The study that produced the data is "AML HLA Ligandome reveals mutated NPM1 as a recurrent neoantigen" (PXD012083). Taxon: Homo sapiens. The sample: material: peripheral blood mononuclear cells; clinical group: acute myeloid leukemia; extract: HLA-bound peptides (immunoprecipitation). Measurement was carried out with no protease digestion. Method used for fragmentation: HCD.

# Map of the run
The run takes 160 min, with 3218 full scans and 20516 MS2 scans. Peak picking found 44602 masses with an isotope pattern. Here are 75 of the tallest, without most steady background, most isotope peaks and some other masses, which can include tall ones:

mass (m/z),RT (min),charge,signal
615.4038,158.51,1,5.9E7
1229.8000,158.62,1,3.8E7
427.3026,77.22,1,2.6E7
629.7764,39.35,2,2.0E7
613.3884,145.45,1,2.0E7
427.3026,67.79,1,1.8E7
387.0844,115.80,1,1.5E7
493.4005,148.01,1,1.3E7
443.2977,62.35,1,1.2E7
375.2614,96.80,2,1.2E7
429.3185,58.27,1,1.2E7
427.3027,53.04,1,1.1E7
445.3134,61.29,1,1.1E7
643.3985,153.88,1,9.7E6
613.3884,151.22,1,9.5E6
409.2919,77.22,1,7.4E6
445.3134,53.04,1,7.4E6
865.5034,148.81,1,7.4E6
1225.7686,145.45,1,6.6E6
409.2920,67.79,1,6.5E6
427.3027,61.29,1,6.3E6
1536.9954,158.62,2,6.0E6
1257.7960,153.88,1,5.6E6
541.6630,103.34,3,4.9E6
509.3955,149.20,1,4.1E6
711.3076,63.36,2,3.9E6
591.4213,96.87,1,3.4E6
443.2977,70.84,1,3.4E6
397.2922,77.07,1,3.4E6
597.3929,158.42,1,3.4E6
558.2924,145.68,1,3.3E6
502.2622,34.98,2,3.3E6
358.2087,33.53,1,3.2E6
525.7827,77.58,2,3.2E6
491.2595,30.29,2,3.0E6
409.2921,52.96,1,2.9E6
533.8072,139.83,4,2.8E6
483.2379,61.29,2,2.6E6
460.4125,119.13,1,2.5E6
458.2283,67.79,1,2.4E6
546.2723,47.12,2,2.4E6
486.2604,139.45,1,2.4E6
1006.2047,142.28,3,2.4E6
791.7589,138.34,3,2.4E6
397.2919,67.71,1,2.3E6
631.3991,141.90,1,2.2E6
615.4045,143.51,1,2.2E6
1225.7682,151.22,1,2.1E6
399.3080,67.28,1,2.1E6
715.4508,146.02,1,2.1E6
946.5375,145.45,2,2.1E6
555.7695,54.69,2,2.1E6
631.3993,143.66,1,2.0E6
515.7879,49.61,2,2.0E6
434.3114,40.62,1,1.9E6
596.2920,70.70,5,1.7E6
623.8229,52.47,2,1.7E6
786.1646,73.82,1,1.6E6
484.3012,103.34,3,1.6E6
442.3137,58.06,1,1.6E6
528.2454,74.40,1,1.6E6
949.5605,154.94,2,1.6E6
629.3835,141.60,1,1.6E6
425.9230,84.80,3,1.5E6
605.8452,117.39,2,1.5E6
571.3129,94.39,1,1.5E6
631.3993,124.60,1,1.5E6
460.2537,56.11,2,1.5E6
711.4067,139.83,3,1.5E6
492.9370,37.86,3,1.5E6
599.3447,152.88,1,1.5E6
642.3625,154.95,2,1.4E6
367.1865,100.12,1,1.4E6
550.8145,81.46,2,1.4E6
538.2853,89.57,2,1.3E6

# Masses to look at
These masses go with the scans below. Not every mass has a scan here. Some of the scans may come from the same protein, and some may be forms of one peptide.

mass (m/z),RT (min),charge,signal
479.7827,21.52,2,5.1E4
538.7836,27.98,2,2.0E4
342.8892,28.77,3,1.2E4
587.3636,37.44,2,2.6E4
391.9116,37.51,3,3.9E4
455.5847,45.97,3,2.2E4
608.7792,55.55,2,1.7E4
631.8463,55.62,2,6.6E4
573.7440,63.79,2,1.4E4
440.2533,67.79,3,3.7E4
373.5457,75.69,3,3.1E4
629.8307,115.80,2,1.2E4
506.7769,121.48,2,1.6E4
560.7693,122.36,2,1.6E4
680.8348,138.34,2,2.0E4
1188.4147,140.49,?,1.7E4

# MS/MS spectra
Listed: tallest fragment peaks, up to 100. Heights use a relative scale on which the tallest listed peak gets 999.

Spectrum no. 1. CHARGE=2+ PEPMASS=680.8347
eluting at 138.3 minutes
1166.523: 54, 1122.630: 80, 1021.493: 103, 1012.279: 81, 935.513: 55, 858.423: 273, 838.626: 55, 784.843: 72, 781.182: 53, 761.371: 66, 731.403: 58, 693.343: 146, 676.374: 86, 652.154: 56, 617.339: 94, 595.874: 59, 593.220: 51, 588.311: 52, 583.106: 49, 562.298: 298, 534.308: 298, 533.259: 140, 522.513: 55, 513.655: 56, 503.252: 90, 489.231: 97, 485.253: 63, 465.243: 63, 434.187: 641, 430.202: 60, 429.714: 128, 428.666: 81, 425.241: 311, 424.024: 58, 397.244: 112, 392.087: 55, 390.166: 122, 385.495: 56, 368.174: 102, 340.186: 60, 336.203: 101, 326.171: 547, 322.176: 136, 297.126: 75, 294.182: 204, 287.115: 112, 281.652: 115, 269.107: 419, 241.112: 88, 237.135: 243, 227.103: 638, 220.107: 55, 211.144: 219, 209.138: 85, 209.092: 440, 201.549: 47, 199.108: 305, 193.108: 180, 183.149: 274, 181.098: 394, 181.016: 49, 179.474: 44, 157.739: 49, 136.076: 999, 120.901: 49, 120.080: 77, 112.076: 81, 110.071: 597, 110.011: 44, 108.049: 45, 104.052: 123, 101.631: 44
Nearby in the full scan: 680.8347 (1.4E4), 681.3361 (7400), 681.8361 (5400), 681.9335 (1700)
Peak identities: immonium M at 104.05 | immonium H at 110.07 | immonium F at 120.08 | immonium Y at 136.08 | int. PI-CO at 183.15 | a2 at 199.11 | b2-H2O at 209.09 | int. PI at 211.14 | b2 at 227.10 | int. VH at 237.14 | int. HM-CO at 241.11 | int. HM at 269.11 | y2 at 297.13 | b3-H2O at 322.18 | int. PEV at 326.17 | int. VVH at 336.20 | b3 at 340.19 | int. VHM at 368.17 | int. YPE at 390.17 | int. PEVV at 425.24 | y7++ at 429.71 | y3 at 434.19 | b4 at 503.25 | y4 at 533.26 | int. PEVVH at 562.30 | int. PEVVHM at 693.34 | y6 at 761.37 | y7 at 858.42 | y8 at 1021.49
Putative IDs:
1. EPIYPEVVHMF (very high)

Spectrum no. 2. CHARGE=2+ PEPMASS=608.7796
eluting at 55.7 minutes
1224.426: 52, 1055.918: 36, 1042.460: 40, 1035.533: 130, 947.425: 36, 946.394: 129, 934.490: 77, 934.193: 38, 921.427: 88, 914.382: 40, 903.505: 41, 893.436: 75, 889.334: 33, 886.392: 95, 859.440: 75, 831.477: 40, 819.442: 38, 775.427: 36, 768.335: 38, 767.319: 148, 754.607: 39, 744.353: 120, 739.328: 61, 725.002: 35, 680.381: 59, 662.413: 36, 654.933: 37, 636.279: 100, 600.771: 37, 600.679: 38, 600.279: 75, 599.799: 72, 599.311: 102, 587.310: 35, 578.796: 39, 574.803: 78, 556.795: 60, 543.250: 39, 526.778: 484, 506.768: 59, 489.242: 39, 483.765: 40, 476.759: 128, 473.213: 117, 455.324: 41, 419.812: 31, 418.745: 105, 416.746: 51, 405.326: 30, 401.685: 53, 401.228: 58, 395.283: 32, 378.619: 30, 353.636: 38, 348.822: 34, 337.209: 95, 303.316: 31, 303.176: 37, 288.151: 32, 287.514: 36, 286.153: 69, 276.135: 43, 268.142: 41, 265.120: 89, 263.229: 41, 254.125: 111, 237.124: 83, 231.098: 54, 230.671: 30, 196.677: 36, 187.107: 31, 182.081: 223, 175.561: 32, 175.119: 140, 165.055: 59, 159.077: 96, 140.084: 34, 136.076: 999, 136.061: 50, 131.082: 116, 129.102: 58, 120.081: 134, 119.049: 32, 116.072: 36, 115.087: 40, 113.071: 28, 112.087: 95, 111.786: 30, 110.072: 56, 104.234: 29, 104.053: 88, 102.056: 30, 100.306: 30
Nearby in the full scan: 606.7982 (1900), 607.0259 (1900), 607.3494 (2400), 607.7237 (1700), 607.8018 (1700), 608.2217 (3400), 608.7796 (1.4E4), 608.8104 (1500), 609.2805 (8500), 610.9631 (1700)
Peak identities: immonium M at 104.05 | immonium R-NH3 at 112.09 | immonium F at 120.08 | immonium Y at 136.08 | y1 at 175.12 | b2-NH3 at 254.13 | y2-NH3 at 286.15 | y2 at 303.18 | b4 at 473.21 | y8-NH3++ at 543.25 | prec-NH3++ at 600.28 | b5 at 636.28 | a6 at 739.33 | y5 at 744.35 | b6 at 767.32 | a7 at 886.39 | b7 at 914.38 | y7 at 946.39 | b8 at 1042.46
Putative IDs:
1. NRSDYMFQR (very high)

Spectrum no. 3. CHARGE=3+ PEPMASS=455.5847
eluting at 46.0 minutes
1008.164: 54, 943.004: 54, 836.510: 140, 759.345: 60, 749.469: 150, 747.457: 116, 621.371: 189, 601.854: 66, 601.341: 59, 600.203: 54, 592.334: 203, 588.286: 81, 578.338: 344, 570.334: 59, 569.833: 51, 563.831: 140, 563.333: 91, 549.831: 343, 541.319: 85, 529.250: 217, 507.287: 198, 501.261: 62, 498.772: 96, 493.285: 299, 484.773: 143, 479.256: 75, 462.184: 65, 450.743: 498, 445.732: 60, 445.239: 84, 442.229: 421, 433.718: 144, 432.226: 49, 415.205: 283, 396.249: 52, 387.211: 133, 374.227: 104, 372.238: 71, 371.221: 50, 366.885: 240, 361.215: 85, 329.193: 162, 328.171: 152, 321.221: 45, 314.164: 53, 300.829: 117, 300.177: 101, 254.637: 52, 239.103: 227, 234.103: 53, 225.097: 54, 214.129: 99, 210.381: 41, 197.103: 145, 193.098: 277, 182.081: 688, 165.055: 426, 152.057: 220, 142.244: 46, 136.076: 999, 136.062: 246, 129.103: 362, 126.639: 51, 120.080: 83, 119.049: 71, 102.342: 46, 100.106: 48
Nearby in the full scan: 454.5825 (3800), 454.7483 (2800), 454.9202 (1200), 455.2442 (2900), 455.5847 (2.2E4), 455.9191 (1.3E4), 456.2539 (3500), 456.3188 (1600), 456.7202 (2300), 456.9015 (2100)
Peak identities: immonium Y at 136.08 | y1 at 182.08 | b2-NH3 at 197.10 | b2 at 214.13 | y2 at 239.10 | a3 at 300.18 | b3 at 328.17 | int. SKR at 372.24 | a4 at 387.21 | b4 at 415.21 | b8-NH3++ at 442.23 | b8++ at 450.74 | b9-NH3++ at 498.77 | b9++ at 507.29 | b5 at 529.25 | b10++ at 563.83 | b11++ at 592.33 | y5 at 621.37 | y6 at 749.47 | y7 at 836.51
Putative IDs:
1. GRNSNSKRLLGY (very high)

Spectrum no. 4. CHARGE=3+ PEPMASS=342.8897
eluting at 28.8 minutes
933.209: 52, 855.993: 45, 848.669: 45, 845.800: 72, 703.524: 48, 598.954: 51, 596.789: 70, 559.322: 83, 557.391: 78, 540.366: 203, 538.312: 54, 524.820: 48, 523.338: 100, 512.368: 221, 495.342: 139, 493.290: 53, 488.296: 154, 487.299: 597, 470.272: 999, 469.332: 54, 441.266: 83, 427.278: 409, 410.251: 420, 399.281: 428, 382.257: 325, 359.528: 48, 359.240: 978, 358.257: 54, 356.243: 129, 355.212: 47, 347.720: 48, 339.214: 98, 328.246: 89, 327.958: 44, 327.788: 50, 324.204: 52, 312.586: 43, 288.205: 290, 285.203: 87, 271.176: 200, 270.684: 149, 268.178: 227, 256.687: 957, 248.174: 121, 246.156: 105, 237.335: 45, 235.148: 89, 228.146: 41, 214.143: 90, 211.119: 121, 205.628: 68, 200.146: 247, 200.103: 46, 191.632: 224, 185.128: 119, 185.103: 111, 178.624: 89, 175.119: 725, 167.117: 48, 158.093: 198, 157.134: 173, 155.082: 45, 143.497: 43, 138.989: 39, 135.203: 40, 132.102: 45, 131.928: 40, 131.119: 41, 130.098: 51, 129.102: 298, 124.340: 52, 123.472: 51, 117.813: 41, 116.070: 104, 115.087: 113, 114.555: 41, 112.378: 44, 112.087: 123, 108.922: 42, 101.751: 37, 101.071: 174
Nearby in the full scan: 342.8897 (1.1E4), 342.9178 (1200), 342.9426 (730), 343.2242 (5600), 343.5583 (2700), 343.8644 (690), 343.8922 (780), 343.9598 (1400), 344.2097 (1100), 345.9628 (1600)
Peak identities: immonium Q at 101.07 | immonium R-NH3 at 112.09 | int. AL-CO at 157.13 | y1-NH3 at 158.09 | y1 at 175.12 | b3++ at 178.62 | int. AL at 185.13 | int. QA at 200.10 | b4-NH3++ at 205.63 | b4++ at 214.14 | int. RA at 228.15 | b2-NH3 at 268.18 | b5++ at 270.68 | y2-NH3 at 271.18 | b2 at 285.20 | y2 at 288.21 | a3 at 328.25 | b3-NH3 at 339.21 | b3 at 356.24 | y3 at 359.24 | a4 at 399.28 | b4-NH3 at 410.25 | b4 at 427.28 | y8-NH3++ at 441.27 | y4-NH3 at 470.27 | y4 at 487.30 | a5 at 512.37 | b5-NH3 at 523.34 | b5 at 540.37
Putative IDs:
1. KRAALQALR (very high)

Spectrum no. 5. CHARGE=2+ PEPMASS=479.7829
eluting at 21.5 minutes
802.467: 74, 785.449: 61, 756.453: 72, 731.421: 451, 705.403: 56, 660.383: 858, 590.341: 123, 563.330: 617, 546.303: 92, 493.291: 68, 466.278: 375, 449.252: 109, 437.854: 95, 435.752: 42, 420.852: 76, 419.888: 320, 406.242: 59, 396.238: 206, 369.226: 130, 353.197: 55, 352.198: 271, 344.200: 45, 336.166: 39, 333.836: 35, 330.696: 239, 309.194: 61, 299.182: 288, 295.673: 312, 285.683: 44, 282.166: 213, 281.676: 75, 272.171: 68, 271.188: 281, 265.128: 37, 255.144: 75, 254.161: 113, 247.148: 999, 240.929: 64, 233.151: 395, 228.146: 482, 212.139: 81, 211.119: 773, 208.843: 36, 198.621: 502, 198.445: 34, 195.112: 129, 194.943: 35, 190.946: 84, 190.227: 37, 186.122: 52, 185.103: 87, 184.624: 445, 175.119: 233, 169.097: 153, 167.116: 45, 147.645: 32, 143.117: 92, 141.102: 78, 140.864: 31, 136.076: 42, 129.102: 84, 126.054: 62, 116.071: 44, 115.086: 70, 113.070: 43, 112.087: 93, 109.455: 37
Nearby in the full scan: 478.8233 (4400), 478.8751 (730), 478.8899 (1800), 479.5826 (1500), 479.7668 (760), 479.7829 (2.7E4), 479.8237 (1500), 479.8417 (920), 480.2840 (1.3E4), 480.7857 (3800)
Peak identities: immonium R-NH3 at 112.09 | y1 at 116.07 | int. AP-CO at 141.10 | int. PP-CO at 167.12 | int. AP at 169.10 | int. PP at 195.11 | b4++ at 198.62 | b2-NH3 at 211.12 | b2 at 228.15 | b5++ at 247.15 | y2-H2O at 254.16 | y2-NH3 at 255.14 | a3 at 271.19 | y2 at 272.17 | y5++ at 282.17 | b6++ at 295.67 | b3 at 299.18 | y6++ at 330.70 | b7++ at 344.20 | y3-NH3 at 352.20 | y3 at 369.23 | b4 at 396.24 | y8-NH3++ at 435.75 | y4-NH3 at 449.25 | y4 at 466.28 | b5 at 493.29 | y5-NH3 at 546.30 | y5 at 563.33 | b6 at 590.34 | y6 at 660.38 | y7 at 731.42
Putative IDs:
1. ARAPPPPRP (very high)

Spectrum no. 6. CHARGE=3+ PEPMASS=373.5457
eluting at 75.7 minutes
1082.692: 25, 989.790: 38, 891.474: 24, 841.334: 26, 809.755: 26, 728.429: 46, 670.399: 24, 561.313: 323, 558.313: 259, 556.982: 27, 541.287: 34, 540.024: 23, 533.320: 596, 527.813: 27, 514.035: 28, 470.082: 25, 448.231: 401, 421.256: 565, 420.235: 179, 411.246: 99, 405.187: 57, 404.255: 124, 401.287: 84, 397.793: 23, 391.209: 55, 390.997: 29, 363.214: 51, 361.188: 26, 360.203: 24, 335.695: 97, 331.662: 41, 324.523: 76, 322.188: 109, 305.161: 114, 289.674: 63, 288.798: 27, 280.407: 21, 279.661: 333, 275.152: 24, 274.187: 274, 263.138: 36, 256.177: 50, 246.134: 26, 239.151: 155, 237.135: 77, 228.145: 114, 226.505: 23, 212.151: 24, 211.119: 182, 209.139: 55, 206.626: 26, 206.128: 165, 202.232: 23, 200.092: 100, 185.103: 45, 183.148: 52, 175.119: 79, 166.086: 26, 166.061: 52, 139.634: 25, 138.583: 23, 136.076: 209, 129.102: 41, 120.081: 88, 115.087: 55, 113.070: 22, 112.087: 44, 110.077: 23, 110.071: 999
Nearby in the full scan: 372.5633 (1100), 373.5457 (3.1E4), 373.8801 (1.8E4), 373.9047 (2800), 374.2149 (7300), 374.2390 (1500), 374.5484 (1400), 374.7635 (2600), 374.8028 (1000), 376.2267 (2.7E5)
Peak identities: immonium H at 110.07 | immonium R-NH3 at 112.09 | immonium F at 120.08 | immonium Y at 136.08 | y1 at 166.09 | int. HV-CO at 209.14 | b2-NH3 at 211.12 | b2 at 228.15 | int. HV at 237.14 | int. VR at 256.18 | y4++ at 279.66 | y2-NH3 at 305.16 | y2 at 322.19 | a3 at 363.21 | b3 at 391.21 | a4 at 420.24 | y3 at 421.26 | b4 at 448.23 | a5 at 533.32 | y4-NH3 at 541.29 | y4 at 558.31 | b5 at 561.31
Putative IDs:
1. ARYGLHVRF (very high)

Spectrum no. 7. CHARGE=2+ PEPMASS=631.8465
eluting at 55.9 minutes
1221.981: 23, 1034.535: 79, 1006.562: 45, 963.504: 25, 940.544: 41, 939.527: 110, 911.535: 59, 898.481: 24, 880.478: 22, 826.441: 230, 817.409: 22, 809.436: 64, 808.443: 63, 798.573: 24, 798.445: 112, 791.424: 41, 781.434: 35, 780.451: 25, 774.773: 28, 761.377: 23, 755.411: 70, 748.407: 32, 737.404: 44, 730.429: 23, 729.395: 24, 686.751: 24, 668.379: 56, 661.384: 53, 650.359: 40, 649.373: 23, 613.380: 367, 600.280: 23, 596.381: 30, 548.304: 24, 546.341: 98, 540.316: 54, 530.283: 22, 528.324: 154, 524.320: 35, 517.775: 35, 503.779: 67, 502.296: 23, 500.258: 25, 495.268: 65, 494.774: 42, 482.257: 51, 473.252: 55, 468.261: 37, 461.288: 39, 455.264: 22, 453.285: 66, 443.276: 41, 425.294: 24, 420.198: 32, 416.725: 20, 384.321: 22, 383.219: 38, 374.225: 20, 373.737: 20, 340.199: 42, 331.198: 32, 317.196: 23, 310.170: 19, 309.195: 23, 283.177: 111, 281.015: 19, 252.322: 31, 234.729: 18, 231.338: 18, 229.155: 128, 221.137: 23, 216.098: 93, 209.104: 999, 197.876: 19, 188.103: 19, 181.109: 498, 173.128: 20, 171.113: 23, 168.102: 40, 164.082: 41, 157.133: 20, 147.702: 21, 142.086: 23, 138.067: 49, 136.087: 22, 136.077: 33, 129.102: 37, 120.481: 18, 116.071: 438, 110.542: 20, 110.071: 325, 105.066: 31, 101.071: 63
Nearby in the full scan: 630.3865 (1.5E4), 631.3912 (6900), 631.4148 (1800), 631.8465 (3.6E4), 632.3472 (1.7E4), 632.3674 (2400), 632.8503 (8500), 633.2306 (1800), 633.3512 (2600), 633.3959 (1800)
Peak identities: none made
Putative IDs: unidentified

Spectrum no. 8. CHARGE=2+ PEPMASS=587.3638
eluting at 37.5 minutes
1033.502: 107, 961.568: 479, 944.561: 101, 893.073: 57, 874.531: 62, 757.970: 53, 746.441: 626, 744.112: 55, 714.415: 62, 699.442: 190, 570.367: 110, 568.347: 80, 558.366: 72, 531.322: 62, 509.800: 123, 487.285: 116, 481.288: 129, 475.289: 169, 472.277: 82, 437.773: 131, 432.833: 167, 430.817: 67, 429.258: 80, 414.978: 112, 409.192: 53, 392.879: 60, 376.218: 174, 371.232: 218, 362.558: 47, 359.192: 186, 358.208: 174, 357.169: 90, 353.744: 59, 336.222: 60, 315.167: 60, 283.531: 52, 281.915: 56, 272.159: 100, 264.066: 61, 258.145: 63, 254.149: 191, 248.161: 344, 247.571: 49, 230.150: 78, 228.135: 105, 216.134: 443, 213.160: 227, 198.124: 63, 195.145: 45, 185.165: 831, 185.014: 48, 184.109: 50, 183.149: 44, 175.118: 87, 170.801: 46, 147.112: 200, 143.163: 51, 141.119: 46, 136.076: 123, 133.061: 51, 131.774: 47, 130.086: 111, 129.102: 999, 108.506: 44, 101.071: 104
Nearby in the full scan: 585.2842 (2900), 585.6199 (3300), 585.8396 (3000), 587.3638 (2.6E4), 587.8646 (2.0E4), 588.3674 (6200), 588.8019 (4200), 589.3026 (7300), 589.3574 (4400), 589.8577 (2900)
Peak identities: immonium Q at 101.07 | y1-H2O at 129.10 | y1-NH3 at 130.09 | y1 at 147.11 | a2 at 185.17 | int. SK-H2O at 198.12 | b2 at 213.16 | int. SK at 216.13 | int. VQ at 228.14 | y2-H2O at 230.15 | y2 at 248.16 | int. GTL-H2O at 254.15 | int. GTL at 272.16 | y3-H2O at 358.21 | y3-NH3 at 359.19 | int. GTLV at 371.23 | y3 at 376.22 | y8-NH3++ at 429.26 | y8++ at 437.77 | y9-H2O++ at 472.28 | y4 at 475.29 | y9++ at 481.29 | b6-H2O at 568.35 | y5-H2O at 570.37 | b7 at 699.44 | y7 at 746.44 | y8 at 874.53 | y9 at 961.57
Putative IDs:
1. LVSKGTLVQTK (very high)

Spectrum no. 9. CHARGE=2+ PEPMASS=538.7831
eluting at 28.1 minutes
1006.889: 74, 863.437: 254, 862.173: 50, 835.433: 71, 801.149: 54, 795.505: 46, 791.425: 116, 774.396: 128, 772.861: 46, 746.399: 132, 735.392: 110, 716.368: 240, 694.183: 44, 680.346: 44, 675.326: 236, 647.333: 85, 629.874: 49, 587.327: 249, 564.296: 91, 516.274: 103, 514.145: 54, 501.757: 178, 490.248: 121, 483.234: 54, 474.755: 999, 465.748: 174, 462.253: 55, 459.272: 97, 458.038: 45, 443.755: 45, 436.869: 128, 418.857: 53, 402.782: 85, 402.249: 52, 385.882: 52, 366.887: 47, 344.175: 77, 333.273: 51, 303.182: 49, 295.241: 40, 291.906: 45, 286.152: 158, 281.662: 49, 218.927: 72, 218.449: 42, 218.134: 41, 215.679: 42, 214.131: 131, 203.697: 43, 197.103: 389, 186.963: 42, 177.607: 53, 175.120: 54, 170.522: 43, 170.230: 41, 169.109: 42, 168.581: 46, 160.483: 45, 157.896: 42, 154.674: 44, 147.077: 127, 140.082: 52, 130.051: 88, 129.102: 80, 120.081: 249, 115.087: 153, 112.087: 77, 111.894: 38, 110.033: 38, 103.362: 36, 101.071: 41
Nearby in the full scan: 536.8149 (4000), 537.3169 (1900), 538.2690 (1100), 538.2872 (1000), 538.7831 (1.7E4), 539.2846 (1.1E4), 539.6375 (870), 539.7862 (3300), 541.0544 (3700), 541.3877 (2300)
Peak identities: immonium Q at 101.07 | immonium R-NH3 at 112.09 | immonium F at 120.08 | y1-NH3 at 130.05 | y1 at 147.08 | b2-NH3 at 197.10 | b2 at 214.13 | y2-NH3 at 286.15 | y2 at 303.18 | b3-NH3 at 344.18 | y3 at 402.25 | b8++ at 465.75 | b4 at 490.25 | y8-NH3++ at 501.76 | y5 at 587.33 | a6 at 647.33 | b6 at 675.33 | y6 at 716.37 | a7 at 746.40 | b7 at 774.40 | y7 at 863.44
Putative IDs:
1. GRFEGQVRQ (very high)

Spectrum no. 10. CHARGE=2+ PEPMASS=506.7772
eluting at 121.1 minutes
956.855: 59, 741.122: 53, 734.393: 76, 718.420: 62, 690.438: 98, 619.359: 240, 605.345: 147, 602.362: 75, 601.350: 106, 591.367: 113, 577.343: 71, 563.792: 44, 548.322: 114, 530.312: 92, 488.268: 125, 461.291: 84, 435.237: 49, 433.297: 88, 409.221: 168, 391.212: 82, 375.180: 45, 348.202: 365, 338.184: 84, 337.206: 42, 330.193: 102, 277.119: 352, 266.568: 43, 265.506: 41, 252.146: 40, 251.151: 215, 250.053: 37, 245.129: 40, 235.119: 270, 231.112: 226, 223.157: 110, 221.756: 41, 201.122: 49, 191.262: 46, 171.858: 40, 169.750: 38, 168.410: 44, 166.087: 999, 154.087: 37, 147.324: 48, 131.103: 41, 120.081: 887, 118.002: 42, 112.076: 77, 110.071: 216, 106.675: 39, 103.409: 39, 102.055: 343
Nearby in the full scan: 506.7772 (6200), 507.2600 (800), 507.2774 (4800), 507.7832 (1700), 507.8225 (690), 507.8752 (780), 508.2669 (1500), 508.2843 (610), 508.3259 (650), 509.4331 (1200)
Peak identities: immonium E at 102.06 | immonium H at 110.07 | immonium F at 120.08 | y1 at 166.09 | int. HL-CO at 223.16 | int. PH at 235.12 | int. HL at 251.15 | y2-H2O at 277.12 | b3-H2O at 330.19 | int. HLS at 338.18 | b3 at 348.20 | int. HLSA at 409.22 | a4 at 433.30 | int. PHLS at 435.24 | b4 at 461.29 | b5-H2O at 530.31 | b5 at 548.32 | a6 at 591.37 | b6-H2O at 601.35 | int. PHLSAV at 605.35 | b6 at 619.36 | b7 at 718.42
Putative IDs:
1. LPHLSAVEF (very high)

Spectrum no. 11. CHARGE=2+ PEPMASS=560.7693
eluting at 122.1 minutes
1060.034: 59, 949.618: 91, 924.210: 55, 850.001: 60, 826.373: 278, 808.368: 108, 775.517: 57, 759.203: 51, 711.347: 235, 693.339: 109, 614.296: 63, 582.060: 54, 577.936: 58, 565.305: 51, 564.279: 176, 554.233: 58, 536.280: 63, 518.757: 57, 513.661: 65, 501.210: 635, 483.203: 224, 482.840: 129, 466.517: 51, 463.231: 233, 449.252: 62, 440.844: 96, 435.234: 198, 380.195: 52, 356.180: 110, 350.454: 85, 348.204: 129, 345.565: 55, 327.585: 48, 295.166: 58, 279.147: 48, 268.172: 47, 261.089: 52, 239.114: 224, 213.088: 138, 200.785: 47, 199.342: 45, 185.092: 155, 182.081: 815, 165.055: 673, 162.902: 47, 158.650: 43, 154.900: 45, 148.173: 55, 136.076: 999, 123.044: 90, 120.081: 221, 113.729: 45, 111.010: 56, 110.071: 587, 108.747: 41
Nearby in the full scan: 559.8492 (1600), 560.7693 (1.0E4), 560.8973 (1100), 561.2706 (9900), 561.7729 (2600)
Peak identities: immonium H at 110.07 | immonium F at 120.08 | immonium Y at 136.08 | y1 at 182.08 | a2 at 185.09 | b2 at 213.09 | int. HT at 239.11 | y2 at 295.17 | int. PIH at 348.20 | b6++ at 356.18 | a4 at 435.23 | int. PIHT at 449.25 | b4 at 463.23 | int. HTFD at 501.21 | a5 at 536.28 | b5 at 564.28 | b6-H2O at 693.34 | b6 at 711.35 | b7-H2O at 808.37 | b7 at 826.37
Putative IDs:
1. DPIHTFDLY (very high)

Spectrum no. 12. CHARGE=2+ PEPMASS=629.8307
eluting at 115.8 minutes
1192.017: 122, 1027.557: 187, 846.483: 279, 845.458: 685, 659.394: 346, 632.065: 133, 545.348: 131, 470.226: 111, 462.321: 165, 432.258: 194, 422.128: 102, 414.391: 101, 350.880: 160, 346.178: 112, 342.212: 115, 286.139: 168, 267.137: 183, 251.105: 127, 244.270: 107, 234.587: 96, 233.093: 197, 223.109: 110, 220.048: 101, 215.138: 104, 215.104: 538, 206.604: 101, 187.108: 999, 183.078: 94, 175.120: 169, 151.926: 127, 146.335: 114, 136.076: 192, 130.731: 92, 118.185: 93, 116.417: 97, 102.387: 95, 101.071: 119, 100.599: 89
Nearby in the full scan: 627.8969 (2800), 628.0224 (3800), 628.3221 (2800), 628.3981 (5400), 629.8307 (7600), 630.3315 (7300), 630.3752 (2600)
Peak identities: immonium Q at 101.07 | y1 at 175.12 | a2 at 187.11 | b2 at 215.10 | b3 at 286.14 | y4 at 432.26 | y5 at 545.35 | y6 at 659.39 | y7 at 845.46
Putative IDs:
1. DVAQWNIGSLR (very high)

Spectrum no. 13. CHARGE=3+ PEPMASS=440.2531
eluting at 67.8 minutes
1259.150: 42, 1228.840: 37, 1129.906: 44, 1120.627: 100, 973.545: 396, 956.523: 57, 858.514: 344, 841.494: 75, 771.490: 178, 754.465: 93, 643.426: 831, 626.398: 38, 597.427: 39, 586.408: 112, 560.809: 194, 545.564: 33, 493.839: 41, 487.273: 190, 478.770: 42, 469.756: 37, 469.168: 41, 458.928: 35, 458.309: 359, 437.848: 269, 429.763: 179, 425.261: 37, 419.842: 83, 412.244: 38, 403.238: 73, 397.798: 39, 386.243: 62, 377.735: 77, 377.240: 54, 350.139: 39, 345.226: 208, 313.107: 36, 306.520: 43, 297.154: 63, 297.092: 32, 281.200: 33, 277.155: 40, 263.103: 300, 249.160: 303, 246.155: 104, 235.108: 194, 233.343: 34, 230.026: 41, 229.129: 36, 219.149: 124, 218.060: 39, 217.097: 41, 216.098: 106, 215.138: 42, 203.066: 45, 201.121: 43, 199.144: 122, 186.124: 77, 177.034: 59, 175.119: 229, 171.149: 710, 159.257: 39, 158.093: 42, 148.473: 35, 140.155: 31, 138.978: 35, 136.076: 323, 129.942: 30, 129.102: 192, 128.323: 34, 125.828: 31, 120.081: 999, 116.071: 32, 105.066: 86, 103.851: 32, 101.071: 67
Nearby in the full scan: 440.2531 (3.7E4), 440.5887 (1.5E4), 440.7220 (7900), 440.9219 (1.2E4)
Peak identities: immonium Q at 101.07 | immonium F at 120.08 | y1-NH3 at 158.09 | a2 at 171.15 | y1 at 175.12 | int. GK at 186.12 | b2 at 199.14 | int. DS at 203.07 | int. SQ at 216.10 | y2-NH3 at 229.13 | int. FD-CO at 235.11 | y2 at 246.16 | int. FD at 263.10 | y3 at 345.23 | y7-NH3++ at 377.74 | y7++ at 386.24 | y8++ at 429.76 | y4 at 458.31 | b9-H2O++ at 478.77 | y9++ at 487.27 | y10++ at 560.81 | y5 at 586.41 | y6-NH3 at 626.40 | y6 at 643.43 | y7-NH3 at 754.47 | y7 at 771.49 | y8-NH3 at 841.49 | y8 at 858.51 | b9-H2O at 956.52 | y9 at 973.55 | y10 at 1120.63
Putative IDs:
1. VVFDSQGKLVAR (very high)

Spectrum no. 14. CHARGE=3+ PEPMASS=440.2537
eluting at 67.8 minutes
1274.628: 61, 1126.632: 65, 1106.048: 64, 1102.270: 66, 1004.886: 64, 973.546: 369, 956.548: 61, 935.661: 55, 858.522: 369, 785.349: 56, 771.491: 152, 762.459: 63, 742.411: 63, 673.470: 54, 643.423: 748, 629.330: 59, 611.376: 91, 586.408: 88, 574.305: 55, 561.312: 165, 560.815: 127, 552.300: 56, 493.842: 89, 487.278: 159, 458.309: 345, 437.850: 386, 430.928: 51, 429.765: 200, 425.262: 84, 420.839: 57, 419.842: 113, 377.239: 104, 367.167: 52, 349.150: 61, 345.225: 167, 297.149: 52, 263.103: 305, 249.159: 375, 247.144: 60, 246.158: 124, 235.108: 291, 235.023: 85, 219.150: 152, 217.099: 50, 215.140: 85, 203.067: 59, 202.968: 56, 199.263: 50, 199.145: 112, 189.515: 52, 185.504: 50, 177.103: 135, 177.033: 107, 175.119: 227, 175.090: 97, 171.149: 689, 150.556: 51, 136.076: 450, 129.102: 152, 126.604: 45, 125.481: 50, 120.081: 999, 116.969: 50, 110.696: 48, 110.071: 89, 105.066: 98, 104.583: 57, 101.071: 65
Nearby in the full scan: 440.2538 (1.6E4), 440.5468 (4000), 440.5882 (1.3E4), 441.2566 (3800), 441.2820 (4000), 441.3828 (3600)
The same precursor as scan 13 and at about the same time. Shared peaks include that scan's y5, y6, y7, y8, y8++, y9, y9++ and y10++.
Peak identities: immonium Q at 101.07 | immonium F at 120.08 | a2 at 171.15 | y1 at 175.12 | b2 at 199.15 | int. DS at 203.07 | int. VF-CO at 219.15 | int. FD-CO at 235.11 | y2 at 246.16 | int. VF at 247.14 | int. FD at 263.10 | y3 at 345.23 | y8++ at 429.77 | y4 at 458.31 | y9++ at 487.28 | y10-NH3++ at 552.30 | y10++ at 560.82 | y10++ iso1 at 561.31 | y5 at 586.41 | y6 at 643.42 | y7 at 771.49 | y8 at 858.52 | y9 at 973.55 | b11-H2O at 1126.63
Putative IDs:
1. VVFDSQGKLVAR (very high)

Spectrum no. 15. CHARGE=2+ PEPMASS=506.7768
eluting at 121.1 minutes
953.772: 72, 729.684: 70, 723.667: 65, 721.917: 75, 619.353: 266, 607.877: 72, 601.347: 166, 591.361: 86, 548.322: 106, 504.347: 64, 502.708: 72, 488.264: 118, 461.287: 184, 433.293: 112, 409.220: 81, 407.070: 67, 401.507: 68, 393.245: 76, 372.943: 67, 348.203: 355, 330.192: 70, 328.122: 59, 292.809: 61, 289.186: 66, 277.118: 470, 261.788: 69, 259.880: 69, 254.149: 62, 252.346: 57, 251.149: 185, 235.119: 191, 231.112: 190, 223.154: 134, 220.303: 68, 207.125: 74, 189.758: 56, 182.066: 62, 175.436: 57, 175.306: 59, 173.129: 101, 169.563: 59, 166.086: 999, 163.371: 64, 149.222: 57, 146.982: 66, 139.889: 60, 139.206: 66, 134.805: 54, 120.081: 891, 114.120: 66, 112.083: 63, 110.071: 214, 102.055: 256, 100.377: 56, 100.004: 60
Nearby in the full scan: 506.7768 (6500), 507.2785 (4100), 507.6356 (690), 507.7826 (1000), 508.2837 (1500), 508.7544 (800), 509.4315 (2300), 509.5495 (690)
Same precursor as scan 10 and at about the same time. Recurring here: that scan's b3, b4, b5, b6 and y1.
Peak identities: immonium E at 102.06 | immonium H at 110.07 | immonium F at 120.08 | y1 at 166.09 | int. PH-CO at 207.13 | int. HL-CO at 223.15 | int. PH at 235.12 | int. HL at 251.15 | y2-H2O at 277.12 | b3-H2O at 330.19 | b3 at 348.20 | int. HLSA at 409.22 | a4 at 433.29 | b4 at 461.29 | b5 at 548.32 | a6 at 591.36 | b6-H2O at 601.35 | b6 at 619.35
Putative IDs:
1. LPHLSAVEF (high)

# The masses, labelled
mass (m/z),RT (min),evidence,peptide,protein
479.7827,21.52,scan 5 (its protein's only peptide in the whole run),ARAPPPPRP,PRR14 (rests on one peptide)
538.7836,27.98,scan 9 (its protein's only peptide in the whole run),GRFEGQVRQ,MEN1 (rests on one peptide)
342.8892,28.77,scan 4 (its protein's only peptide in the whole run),KRAALQALR,CHMP4A (rests on one peptide)
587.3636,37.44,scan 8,LVSKGTLVQTK,H1-2 (or a close relative)
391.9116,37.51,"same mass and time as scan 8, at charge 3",LVSKGTLVQTK,H1-2 (or a close relative)
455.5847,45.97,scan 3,GRNSNSKRLLGY,CSDE1
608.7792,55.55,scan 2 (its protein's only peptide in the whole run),NRSDYMFQR,GSS (rests on one peptide)
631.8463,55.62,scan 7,no label,-
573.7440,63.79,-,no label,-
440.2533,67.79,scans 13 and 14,VVFDSQGKLVAR,VNN1
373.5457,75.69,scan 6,ARYGLHVRF,OGFOD2
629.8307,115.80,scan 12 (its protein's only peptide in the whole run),DVAQWNIGSLR,KDM4B (rests on one peptide)
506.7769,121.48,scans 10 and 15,LPHLSAVEF,VNN1
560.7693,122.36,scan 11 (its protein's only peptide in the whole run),DPIHTFDLY,WDR81 (rests on one peptide)
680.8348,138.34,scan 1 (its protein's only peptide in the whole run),EPIYPEVVHMF,PPP2R5C (rests on one peptide)
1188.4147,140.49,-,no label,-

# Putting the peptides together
- Scans 10, 13, 14 and 15: 2 peptides of Pantetheinase (VNN1, O95497). These scans cover residues 164-175 and 242-250 of its 513 residues.